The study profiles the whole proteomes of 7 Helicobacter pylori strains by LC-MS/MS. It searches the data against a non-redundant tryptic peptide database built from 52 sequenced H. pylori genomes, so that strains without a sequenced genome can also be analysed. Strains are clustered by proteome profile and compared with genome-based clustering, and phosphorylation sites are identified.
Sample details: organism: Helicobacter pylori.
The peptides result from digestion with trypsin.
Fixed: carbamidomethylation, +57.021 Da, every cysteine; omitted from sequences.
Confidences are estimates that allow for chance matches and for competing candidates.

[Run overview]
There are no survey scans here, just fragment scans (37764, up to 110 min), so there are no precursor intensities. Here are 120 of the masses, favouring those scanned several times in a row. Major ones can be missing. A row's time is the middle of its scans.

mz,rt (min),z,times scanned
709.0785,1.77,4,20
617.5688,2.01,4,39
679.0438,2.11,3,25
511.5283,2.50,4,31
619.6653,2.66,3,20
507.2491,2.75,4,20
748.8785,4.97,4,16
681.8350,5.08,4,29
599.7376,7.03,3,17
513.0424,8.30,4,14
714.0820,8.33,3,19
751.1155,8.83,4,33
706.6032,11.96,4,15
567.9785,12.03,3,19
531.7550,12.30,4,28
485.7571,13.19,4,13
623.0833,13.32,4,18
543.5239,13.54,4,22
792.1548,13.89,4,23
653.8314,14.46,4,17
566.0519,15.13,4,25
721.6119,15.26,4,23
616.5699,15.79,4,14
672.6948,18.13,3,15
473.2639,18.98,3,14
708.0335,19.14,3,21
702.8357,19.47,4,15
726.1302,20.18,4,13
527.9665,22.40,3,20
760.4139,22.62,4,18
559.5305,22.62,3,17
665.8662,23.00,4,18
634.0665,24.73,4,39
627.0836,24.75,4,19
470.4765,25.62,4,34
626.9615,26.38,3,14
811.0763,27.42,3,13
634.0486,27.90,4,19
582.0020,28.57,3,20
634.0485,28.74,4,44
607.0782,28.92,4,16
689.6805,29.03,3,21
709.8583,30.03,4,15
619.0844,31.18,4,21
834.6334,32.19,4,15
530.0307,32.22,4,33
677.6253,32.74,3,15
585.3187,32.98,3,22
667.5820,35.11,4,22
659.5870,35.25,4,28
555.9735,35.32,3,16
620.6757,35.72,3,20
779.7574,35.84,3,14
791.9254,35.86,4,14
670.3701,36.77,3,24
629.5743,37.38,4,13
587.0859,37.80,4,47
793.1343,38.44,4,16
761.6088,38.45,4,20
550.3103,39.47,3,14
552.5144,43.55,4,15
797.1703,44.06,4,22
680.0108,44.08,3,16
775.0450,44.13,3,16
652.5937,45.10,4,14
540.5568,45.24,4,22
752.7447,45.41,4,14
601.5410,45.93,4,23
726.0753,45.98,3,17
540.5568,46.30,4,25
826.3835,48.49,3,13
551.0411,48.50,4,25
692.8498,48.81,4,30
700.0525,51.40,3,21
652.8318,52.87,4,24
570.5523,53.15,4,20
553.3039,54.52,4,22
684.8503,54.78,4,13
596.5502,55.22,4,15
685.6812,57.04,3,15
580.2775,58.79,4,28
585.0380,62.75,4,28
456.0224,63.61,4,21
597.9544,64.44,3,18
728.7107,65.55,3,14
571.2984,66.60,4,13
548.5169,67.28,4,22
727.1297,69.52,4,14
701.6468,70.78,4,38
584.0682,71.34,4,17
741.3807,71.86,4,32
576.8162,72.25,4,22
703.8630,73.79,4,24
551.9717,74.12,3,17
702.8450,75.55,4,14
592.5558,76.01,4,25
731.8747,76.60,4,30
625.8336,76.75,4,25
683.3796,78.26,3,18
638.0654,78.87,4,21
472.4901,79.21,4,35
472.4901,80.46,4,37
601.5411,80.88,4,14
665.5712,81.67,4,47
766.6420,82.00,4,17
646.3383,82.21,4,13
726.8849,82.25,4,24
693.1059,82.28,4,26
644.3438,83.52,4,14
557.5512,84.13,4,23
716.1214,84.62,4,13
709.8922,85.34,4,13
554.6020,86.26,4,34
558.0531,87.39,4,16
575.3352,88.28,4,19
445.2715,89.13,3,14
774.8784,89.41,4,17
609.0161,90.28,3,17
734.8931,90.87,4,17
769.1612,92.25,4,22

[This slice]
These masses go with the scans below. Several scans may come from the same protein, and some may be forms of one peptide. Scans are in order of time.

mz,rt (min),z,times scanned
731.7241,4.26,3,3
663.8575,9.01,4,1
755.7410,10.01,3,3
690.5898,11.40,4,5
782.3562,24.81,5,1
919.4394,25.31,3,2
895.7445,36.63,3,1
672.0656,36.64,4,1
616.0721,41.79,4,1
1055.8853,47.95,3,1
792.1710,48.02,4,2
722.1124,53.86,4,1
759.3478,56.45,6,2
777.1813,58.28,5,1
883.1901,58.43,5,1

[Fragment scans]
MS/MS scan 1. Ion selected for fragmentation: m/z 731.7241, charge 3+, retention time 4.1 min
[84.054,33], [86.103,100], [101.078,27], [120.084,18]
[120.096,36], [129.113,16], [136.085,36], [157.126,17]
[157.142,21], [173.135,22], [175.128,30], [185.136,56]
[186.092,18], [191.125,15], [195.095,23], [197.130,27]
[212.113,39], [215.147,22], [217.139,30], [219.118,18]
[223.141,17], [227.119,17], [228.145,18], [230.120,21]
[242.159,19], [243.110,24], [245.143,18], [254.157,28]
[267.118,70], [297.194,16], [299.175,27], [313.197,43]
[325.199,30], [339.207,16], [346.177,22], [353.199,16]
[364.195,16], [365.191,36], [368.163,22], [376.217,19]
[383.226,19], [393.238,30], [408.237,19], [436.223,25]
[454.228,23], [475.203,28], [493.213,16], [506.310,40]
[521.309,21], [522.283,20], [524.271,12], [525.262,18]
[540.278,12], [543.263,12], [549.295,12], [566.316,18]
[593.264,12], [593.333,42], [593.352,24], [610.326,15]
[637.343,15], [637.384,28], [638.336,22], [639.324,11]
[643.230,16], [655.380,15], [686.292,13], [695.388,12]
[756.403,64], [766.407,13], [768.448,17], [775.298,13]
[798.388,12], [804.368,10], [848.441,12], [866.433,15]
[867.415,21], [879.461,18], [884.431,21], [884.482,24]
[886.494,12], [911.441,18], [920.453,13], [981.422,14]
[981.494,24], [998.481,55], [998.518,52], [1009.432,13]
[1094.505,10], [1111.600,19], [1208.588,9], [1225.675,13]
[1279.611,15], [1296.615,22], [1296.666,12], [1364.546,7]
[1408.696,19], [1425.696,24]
Fragment assignments: y4 506.310, y5 +S 593.333, y6 +Y 756.403, y8 +NQ 998.518, y9 +I 1111.600, y11 +AN 1296.666, y12 +E 1425.696, b7 655.380, b8 +I 768.448, y2-H2O 228.145, y4-NH3 2+ 245.143, y8-NH3 981.494, y10-NH3 1208.588, y12-NH3 1408.696, immonium R 129.113
Call: AIQLGTAIEANINQYSIFAR (confidence 0.45); alternatively AIQLGTAIEANINQYSLFAR (confidence 0.45)
Source protein: Aspartyl/glutamyl-tRNA(Asn/Gln) amidotransferase subunit B (gatB, A0A7K1P1G7)

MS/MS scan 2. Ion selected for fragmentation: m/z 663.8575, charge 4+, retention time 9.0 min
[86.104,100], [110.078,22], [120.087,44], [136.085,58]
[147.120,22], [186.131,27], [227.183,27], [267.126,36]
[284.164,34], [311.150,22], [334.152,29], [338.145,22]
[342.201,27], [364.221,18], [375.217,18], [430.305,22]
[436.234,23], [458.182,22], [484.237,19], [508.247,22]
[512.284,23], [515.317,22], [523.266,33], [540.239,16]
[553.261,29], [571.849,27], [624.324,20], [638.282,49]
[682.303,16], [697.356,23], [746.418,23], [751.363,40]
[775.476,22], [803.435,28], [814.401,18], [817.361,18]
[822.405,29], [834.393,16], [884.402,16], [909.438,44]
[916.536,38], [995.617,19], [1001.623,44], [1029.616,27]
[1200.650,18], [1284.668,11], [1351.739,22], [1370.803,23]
Fragment assignments: y3 +FNR 436.234, y4 +S 523.266, y5 +D 638.282, y6 +L 751.363, y7 +A 822.405, y8 +S 909.438, b8 916.536, b9 +I 1029.616, b9 2+ 515.317, b10 2+ +L 571.849, b12 +LD 1370.803, a9 1001.623, int(LLD) 342.201
Call: GIIHRPELILLDEPFSALDSFNR (confidence 0.90)
Source protein: ABC transporter ATP-binding protein (C2842_04180, A0AAC8SAZ3)

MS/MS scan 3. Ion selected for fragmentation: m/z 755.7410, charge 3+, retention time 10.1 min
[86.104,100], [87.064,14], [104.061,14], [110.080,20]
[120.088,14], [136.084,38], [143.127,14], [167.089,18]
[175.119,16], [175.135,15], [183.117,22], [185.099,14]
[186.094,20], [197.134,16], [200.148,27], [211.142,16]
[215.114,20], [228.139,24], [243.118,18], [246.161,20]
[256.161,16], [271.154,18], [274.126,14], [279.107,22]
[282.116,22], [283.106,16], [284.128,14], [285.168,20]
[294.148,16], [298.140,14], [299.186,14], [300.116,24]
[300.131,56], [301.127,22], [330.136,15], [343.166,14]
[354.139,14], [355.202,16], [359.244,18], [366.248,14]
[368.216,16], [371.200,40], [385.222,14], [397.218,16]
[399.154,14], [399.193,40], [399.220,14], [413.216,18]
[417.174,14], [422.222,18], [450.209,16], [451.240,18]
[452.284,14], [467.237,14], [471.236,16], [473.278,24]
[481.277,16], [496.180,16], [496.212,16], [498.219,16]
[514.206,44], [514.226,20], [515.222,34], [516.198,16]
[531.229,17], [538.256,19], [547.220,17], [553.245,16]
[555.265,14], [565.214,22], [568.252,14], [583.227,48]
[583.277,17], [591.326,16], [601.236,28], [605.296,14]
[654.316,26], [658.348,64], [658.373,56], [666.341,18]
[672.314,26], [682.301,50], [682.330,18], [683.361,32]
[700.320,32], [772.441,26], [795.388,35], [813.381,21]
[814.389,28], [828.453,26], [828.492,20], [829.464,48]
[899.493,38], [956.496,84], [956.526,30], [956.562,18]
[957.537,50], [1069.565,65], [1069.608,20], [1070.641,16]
Fragment assignments: y1 +R 175.119, y3 +IA 359.244, y4 +N 473.278, y6 +GQ 658.373, y8 +GL 828.453, y9 +A 899.493, y10 +G 956.526, y11 +L 1069.608, b3 +PSD 300.116, b4 +V 399.193, b5 +D 514.206, b6 +S 601.236, b7 +V 700.320, b5-H2O 496.212, b6-H2O 583.227, b7-H2O 682.301, b8-H2O 795.388, a7 672.314, int(GQN) 300.131, int(LGQN) 413.216
Call: PSDVDSVILGNVLGAGLGQNIAR (confidence 0.99)
Source protein: Acetyl CoA acetyltransferase (BCM300_00725, A0A238GUZ9)

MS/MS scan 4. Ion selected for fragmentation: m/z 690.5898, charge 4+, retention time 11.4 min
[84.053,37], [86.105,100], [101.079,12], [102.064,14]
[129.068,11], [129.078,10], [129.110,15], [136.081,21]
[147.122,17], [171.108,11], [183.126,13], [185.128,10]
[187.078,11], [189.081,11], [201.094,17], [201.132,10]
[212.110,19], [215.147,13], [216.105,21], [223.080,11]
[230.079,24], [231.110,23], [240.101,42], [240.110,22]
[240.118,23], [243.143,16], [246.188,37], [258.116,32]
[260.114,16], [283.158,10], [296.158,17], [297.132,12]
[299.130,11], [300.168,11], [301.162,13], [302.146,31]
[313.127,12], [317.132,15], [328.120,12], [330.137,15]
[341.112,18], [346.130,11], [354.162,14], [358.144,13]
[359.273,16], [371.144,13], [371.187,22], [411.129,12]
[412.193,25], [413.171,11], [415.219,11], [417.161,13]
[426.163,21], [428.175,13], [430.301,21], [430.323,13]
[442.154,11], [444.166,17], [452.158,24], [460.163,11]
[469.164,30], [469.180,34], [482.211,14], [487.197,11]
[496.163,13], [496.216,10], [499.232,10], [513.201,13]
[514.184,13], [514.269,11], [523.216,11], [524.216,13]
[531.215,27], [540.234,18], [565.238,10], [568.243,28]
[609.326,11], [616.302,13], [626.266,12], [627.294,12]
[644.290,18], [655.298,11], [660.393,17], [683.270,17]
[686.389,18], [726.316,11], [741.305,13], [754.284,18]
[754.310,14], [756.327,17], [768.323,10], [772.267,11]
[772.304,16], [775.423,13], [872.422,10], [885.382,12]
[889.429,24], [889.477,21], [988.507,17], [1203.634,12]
Fragment assignments: y4 430.301, y6 +TE 660.393, y7 +D 775.423, y8 +N 889.477, y11 +SQV 1203.634, b8 772.304, b9 +L 885.382, y8-NH3 872.422, b2-H2O 240.101, b5-H2O 469.164, b6-H2O 568.243, b7-H2O 683.270, b8-H2O 754.310
Call: EQGGDVDALIEQMGLSQVNDTEAIVK (confidence 0.90)
Source protein: Aspartyl/glutamyl-tRNA(Asn/Gln) amidotransferase subunit B (gatB, A0A7K1P1G7)

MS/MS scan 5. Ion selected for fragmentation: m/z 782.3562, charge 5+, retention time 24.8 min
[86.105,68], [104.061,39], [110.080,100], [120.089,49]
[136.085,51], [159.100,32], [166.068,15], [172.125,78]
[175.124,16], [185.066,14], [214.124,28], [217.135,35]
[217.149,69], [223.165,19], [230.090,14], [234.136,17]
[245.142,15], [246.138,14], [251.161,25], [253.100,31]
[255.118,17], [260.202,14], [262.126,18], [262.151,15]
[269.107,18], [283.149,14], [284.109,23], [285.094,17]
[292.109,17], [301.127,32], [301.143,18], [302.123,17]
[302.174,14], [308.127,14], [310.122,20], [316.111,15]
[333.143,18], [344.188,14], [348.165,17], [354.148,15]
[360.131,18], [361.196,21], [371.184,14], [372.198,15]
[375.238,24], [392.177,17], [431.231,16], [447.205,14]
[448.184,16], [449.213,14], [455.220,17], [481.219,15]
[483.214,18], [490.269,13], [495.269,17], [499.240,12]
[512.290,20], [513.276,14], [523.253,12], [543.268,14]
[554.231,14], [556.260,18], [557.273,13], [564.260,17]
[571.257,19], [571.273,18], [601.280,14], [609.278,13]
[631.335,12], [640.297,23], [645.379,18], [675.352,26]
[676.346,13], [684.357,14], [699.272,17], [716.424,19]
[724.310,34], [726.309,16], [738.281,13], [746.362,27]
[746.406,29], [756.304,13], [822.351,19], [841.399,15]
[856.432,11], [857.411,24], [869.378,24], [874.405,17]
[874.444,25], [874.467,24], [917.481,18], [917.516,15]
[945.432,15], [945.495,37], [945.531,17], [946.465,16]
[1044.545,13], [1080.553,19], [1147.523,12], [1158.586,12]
Fragment assignments: y2 +SR 262.151, y3 +I 375.238, y4 +H 512.290, y5 +Y 675.352, y6 +A 746.406, y7 +Q 874.444, y8 +A 945.495, y9 +V 1044.545, y10 +N 1158.586, y4-NH3 495.269, y7-H2O 856.432, y7-NH3 857.411, a2 217.135
Call: MIDSMIHDGLWDAFNDYHMGITADNVAQAYHISR (confidence 0.90)
Source protein: Acetyl CoA acetyltransferase (BCM300_00725, A0A238GUZ9)

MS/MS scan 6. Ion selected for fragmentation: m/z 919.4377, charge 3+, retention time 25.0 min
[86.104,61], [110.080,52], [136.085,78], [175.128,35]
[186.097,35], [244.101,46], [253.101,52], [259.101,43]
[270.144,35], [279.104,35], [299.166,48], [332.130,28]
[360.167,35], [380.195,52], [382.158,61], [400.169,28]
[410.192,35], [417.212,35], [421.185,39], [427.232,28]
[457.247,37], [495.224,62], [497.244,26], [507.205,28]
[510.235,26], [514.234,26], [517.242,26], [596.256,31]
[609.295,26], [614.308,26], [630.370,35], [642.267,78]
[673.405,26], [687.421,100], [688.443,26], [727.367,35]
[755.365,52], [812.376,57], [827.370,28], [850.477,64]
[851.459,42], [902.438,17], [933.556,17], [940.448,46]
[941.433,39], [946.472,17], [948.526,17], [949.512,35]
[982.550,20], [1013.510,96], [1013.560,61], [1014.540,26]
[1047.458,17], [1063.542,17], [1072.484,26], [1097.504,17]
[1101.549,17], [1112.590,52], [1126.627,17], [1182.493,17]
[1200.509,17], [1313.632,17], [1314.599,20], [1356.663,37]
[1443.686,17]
Fragment assignments: y6 687.421, y7 +Y 850.477, y8 +Y 1013.560, y9 +V 1112.590, y11 +DE 1356.663, y12 +S 1443.686, b3 +IEH 380.195, b4 +D 495.224, b6 +FI 755.365, b8 +GQ 940.448, b11 +MEI 1313.632, int(DEVY) 507.205
Call: IEHDFIGQMEISDEVYYGIQTLR (confidence 0.90)
Source protein: Aspartate ammonia-lyase (AA973_03365, A0A1A9HAR2)

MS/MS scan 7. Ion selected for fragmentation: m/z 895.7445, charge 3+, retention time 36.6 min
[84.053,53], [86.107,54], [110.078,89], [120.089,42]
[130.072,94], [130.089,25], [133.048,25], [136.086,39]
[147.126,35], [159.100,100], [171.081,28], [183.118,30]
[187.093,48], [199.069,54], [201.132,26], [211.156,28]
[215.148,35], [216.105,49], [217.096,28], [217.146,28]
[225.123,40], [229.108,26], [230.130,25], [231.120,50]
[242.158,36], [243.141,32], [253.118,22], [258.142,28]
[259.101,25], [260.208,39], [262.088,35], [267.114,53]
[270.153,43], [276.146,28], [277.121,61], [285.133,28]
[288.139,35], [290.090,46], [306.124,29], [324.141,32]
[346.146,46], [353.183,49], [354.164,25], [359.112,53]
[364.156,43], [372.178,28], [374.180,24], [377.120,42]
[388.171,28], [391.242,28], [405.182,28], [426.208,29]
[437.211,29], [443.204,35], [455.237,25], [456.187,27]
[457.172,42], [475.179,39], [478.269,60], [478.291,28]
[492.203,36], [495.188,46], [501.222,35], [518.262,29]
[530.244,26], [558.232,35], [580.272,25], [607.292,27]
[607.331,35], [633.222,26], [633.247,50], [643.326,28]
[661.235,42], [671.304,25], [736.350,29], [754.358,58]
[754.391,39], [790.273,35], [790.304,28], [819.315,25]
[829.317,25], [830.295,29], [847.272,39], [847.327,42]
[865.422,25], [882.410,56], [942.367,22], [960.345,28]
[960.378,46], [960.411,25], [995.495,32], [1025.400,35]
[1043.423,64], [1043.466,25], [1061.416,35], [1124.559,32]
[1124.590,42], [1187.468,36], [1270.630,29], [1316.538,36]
Fragment assignments: y3 +MIK 391.242, y4 +S 478.269, y6 +FE 754.391, y9 +EIQ 1124.559, b3 +CES 377.120, b5 +FH 661.235, b6 +E 790.273, b8 +GL 960.378, b9 +T 1061.416, y1-NH3 130.089, y4-NH3 2+ 231.120, y7-NH3 865.422, b8-H2O 942.367, b9-H2O 1043.423, b11-H2O 1316.538, a2 262.088
Call: CESFHEGLTWSQVEIQFESMIK (confidence 0.90)
Source protein: Polyisoprenoid-binding protein (DD751_01905, A0A1V3AAV3)

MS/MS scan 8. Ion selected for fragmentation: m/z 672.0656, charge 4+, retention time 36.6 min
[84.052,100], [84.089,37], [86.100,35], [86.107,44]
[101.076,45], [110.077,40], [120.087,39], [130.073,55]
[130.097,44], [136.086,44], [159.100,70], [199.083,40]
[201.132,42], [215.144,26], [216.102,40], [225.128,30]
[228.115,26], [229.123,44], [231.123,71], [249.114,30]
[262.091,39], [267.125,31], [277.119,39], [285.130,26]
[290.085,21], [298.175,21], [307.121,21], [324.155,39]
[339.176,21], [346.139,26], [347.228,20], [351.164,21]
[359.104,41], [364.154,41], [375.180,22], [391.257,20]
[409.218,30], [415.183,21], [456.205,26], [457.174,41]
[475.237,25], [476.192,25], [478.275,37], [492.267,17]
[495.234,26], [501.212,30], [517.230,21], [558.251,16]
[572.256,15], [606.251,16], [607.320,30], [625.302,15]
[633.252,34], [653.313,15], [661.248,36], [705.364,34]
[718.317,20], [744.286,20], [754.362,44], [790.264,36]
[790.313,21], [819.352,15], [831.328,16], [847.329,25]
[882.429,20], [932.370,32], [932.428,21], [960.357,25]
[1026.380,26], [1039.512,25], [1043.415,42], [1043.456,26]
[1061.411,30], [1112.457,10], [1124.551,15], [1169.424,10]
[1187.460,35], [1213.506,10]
Fragment assignments: y4 478.275, y5 +E 607.320, y7 +QF 882.429, b2 +CE 290.085, b5 +SFH 661.248, b7 +EG 847.329, y4-NH3 2+ 231.123, b3-H2O 359.104, b9-H2O 1043.415, a2 262.091, a5 633.252, immonium L/I 86.100
Call: CESFHEGLTWSQVEIQFESMIK (confidence 0.90)
Source protein: Polyisoprenoid-binding protein (DD751_01905, A0A1V3AAV3)

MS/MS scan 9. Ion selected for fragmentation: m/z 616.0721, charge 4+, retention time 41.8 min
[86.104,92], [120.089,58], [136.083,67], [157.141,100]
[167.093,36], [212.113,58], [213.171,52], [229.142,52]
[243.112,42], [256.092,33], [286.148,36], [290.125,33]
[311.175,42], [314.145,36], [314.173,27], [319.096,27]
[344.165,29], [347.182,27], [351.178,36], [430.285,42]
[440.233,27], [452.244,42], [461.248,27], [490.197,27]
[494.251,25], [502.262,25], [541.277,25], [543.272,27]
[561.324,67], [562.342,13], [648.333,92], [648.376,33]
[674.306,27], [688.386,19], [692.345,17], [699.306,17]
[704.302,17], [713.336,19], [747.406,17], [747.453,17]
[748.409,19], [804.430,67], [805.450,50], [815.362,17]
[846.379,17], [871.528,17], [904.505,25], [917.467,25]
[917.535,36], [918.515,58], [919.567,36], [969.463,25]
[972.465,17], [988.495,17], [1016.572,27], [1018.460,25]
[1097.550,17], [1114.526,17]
Fragment assignments: none
Call: none found

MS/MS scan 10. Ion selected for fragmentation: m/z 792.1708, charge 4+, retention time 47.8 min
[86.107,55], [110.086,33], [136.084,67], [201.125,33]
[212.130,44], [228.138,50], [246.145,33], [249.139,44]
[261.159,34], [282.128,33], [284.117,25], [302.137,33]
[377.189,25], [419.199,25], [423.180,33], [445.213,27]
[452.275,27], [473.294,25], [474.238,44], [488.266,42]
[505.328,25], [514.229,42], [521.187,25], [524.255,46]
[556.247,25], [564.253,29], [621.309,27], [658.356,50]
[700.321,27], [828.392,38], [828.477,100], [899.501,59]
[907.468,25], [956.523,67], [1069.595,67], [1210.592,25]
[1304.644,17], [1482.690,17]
Compared with scan 3, this peptide measures about 900.45 Da heavier. Shared peaks include that scan's y9, y10 and y11.
Fragment assignments: y6 658.356, y8 +GL 828.477, y9 +A 899.501, y10 +G 956.523, y11 +L 1069.595
Call: DALNASSLEPSDVDSVILGNVLGAGLGQNIAR (confidence 0.55); alternatively anything else (confidence 0.45)
Source protein: Acetyl CoA acetyltransferase (BCM300_00725, A0A238GUZ9), if the peptide is right

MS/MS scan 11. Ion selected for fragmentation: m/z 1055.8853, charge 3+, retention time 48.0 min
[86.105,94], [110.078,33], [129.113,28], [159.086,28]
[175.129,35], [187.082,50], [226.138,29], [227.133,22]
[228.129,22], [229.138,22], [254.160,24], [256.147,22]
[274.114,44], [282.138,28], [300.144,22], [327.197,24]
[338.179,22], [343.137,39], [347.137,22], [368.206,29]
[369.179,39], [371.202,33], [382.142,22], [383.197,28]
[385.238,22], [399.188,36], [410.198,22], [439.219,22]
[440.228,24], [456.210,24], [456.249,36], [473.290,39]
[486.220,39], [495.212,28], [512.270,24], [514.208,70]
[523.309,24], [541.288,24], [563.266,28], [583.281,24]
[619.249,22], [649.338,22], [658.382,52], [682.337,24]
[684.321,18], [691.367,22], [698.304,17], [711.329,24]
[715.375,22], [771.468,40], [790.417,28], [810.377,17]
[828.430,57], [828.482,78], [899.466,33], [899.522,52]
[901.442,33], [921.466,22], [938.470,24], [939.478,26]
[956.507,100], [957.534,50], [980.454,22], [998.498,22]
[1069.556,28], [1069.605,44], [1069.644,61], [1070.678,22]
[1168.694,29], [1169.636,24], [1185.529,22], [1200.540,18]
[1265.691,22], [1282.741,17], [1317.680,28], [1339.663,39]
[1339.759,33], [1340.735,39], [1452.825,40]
Compared with scan 3, this peptide measures about 900.43 Da heavier. The peaks in common include that scan's y4, y6 and y11. Shifted by that mass: that scan's b3 to 1200.540 (b12 here).
Fragment assignments: y4 473.290, y6 +GQ 658.382, y7 +L 771.468, y8 +G 828.482, y9 +A 899.522, y11 +LG 1069.605, y12 +V 1168.694, y13 +N 1282.741, y14 +G 1339.759, y15 +L 1452.825, b9 901.442, b10 +P 998.498, b12 +SD 1200.540, y13-NH3 1265.691
Call: DALNASSLEPSDVDSVILGNVLGAGLGQNIAR (confidence 0.90)
Source protein: Acetyl CoA acetyltransferase (BCM300_00725, A0A238GUZ9)

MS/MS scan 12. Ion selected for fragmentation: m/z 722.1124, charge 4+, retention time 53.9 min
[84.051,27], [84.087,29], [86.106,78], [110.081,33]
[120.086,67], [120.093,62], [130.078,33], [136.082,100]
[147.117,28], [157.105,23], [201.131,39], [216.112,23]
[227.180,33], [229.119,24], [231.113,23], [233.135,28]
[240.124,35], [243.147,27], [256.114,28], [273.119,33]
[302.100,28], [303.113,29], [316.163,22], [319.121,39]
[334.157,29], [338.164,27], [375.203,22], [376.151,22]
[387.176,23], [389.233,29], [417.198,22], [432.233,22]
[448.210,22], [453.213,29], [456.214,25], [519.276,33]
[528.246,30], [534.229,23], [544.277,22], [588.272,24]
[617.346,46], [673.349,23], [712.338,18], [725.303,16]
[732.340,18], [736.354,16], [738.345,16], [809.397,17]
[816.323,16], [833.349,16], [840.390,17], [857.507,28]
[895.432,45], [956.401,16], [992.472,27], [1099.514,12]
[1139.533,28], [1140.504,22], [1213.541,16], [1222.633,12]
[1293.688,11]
Fragment assignments: y5 617.346, y7 +YD 895.432, y7 2+ 448.210, y8 +P 992.472, y9 +F 1139.533
Call: FALGLIGGVQLAGNTWM[+15.9949]FPYDVNQTR at M+1 (confidence 0.25); alternatively FALGLIGGVQLAGN[+0.9840]TWM[+15.9949]FPYDVNQTR (confidence 0.10); alternatively anything else (confidence 0.65)
Source protein: Outer membrane beta-barrel protein (B0X56_08200, A0A1A9GTB0), if the peptide is right

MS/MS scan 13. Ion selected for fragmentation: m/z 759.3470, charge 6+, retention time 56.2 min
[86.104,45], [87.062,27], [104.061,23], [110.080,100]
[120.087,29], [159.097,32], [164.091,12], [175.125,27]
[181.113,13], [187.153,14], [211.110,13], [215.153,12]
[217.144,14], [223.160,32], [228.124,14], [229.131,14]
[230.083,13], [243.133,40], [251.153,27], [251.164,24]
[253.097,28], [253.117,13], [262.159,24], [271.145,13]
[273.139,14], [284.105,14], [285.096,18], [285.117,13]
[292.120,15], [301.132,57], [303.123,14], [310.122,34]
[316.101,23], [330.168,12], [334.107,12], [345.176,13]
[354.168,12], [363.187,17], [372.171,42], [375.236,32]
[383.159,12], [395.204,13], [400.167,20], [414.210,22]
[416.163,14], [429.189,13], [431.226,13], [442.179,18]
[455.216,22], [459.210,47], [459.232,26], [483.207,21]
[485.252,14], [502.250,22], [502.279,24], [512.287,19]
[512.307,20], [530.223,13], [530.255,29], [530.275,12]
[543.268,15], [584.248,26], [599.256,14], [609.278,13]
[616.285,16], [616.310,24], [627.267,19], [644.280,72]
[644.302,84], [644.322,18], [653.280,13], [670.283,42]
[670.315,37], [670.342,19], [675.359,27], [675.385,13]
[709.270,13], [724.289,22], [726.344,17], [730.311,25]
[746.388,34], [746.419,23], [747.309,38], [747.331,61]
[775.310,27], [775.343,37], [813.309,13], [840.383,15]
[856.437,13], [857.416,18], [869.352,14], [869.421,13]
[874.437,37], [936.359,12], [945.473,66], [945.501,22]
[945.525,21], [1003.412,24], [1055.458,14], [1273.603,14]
Against scan 5, the neutral mass is about 643.29 Da heavier. Shared peaks include scan 5's y3, y4, y5, y6, y7 and y8.
Fragment assignments: y3 +ISR 375.236, y4 +H 512.287, y5 +Y 675.359, y6 +A 746.388, y7 +Q 874.437, y8 +A 945.501, y11 +DNV 1273.603, b3 +RMG 345.176, b4 +N 459.210, b5 +A 530.255, b6 +N 644.302, b7 +M 775.343, y7-H2O 856.437, y7-NH3 857.416, b4-NH3 442.179, b6-NH3 627.267
Call: RMGNANMIDSMIHDGLWDAFNDYHMGITADNVAQAYHISR (confidence 0.90)
Source protein: Acetyl CoA acetyltransferase (BCM300_00725, A0A238GUZ9)

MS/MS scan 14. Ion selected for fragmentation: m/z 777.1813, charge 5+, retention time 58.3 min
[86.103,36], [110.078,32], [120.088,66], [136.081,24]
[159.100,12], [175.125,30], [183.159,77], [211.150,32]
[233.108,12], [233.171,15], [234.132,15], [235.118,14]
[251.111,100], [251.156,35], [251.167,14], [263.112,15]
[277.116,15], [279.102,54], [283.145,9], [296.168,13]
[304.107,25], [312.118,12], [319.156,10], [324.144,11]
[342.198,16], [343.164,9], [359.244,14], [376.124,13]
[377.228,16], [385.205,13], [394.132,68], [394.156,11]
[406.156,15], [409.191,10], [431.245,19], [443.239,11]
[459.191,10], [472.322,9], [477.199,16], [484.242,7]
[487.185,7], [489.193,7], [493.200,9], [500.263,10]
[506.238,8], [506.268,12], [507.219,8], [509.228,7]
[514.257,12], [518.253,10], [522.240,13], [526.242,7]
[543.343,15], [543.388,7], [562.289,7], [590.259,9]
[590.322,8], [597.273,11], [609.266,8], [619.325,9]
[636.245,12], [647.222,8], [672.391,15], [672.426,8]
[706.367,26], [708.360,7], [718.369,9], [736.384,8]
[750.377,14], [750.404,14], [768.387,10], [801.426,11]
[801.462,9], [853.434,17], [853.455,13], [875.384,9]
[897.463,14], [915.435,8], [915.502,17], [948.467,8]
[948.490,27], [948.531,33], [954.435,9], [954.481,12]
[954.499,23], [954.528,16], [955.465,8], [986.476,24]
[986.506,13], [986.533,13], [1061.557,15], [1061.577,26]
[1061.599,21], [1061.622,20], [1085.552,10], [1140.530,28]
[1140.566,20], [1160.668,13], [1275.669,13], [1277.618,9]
Fragment assignments: y6 706.367, y7 +F 853.434, y8 +T 954.481, y9 +W 1140.566, y10 +H 1277.618, b9 986.506, b8-H2O 897.463
Call: LHPIYGSFAVATPIMGDFVQMTNNHWTFSIETTR (confidence 0.60); alternatively anything else (confidence 0.40)
Source protein: Glucokinase (glk, O25731), if the peptide is right

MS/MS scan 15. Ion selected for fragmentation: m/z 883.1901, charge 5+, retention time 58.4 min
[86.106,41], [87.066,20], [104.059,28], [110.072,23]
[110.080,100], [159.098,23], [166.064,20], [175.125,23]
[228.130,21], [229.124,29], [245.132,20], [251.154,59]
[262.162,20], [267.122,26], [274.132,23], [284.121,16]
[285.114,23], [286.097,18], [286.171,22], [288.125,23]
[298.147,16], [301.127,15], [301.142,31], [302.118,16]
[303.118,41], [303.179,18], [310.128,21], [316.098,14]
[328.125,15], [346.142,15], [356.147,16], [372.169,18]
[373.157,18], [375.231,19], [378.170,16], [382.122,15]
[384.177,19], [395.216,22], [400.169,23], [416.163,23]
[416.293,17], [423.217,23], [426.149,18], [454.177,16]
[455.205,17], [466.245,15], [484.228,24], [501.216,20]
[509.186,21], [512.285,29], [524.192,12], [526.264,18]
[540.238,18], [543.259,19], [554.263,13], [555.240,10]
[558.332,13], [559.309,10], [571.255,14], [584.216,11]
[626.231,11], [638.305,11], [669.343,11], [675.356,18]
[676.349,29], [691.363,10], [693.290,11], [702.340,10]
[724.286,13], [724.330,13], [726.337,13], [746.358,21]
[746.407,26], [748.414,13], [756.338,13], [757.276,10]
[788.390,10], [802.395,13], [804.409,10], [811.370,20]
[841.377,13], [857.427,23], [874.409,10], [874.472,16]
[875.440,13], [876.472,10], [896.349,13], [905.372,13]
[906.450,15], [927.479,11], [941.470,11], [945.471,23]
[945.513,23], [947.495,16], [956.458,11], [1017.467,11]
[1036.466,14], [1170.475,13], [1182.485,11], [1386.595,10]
Fragment assignments: y3 +ISR 375.231, y4 +H 512.285, y5 +Y 675.356, y6 +A 746.407, b3 +MGN 303.118, y7-NH3 857.427, y8-H2O 927.479, immonium H 110.072
Call: MGNANM[+15.9949]IDSMIHDGLWDAFNDYHMGITADNVAQAYHISR at M+1 (confidence 0.20); alternatively MGNAN[+0.9840]M[+15.9949]IDSMIHDGLWDAFNDYHMGITADNVAQAYHISR (confidence 0.05); alternatively MGNANM[+15.9949]IDSMIHDGLWDAFNDYHMGITADN[+0.9840]VAQAYHISR (confidence 0.05); alternatively MGNANM[+15.9949]IDSMIHDGLWDAFNDYHMGITADNVAQ[+0.9840]AYHISR (confidence 0.05); alternatively anything else (confidence 0.65)
Source protein: Acetyl CoA acetyltransferase (BCM300_00725, A0A238GUZ9), if the peptide is right

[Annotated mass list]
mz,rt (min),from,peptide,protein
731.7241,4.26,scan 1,AIQLGTAIEANINQYSIFAR (I or L uncertain),gatB
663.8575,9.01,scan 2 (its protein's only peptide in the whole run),GIIHRPELILLDEPFSALDSFNR,ABC transporter ATP-binding protein (A0AAC8SAZ3) (rests on one peptide)
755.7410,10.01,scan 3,PSDVDSVILGNVLGAGLGQNIAR,Acetyl CoA acetyltransferase (A0A238GUZ9)
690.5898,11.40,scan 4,EQGGDVDALIEQMGLSQVNDTEAIVK,gatB
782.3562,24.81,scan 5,MIDSMIHDGLWDAFNDYHMGITADNVAQAYHISR,Acetyl CoA acetyltransferase (A0A238GUZ9)
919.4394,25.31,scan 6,IEHDFIGQMEISDEVYYGIQTLR,Aspartate ammonia-lyase (A0A1A9HAR2)
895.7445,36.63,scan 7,CESFHEGLTWSQVEIQFESMIK,Polyisoprenoid-binding protein (A0A1V3AAV3)
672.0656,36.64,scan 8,CESFHEGLTWSQVEIQFESMIK,Polyisoprenoid-binding protein (A0A1V3AAV3)
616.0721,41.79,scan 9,not assigned,-
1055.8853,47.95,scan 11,DALNASSLEPSDVDSVILGNVLGAGLGQNIAR,Acetyl CoA acetyltransferase (A0A238GUZ9)
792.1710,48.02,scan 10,DALNASSLEPSDVDSVILGNVLGAGLGQNIAR (uncertain),"Acetyl CoA acetyltransferase (A0A238GUZ9), if the peptide is right"
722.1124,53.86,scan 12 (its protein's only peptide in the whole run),FALGLIGGVQLAGNTWM[+15.9949]FPYDVNQTR at M+1 (only a guess),"Outer membrane beta-barrel protein (A0A1A9GTB0), if the peptide is right (rests on one peptide)"
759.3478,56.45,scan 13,RMGNANMIDSMIHDGLWDAFNDYHMGITADNVAQAYHISR,Acetyl CoA acetyltransferase (A0A238GUZ9)
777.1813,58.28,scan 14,LHPIYGSFAVATPIMGDFVQMTNNHWTFSIETTR (uncertain),"glk, if the peptide is right"
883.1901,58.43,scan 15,MGNANM[+15.9949]IDSMIHDGLWDAFNDYHMGITADNVAQAYHISR at M+1 (only a guess),"Acetyl CoA acetyltransferase (A0A238GUZ9), if the peptide is right"

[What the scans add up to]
- Scans 1 and 4: 2 peptides of Aspartyl/glutamyl-tRNA(Asn/Gln) amidotransferase subunit B (gatB, A0A7K1P1G7). These scans cover residues 60-79 and 398-423 of its 475 residues.
- Scans 3, 5, 11 and 13: 4 peptides of Acetyl CoA acetyltransferase (BCM300_00725, A0A238GUZ9). These scans cover residues 36-67 and 133-172 of its 391 residues. Scans 10 and 15 may belong here too.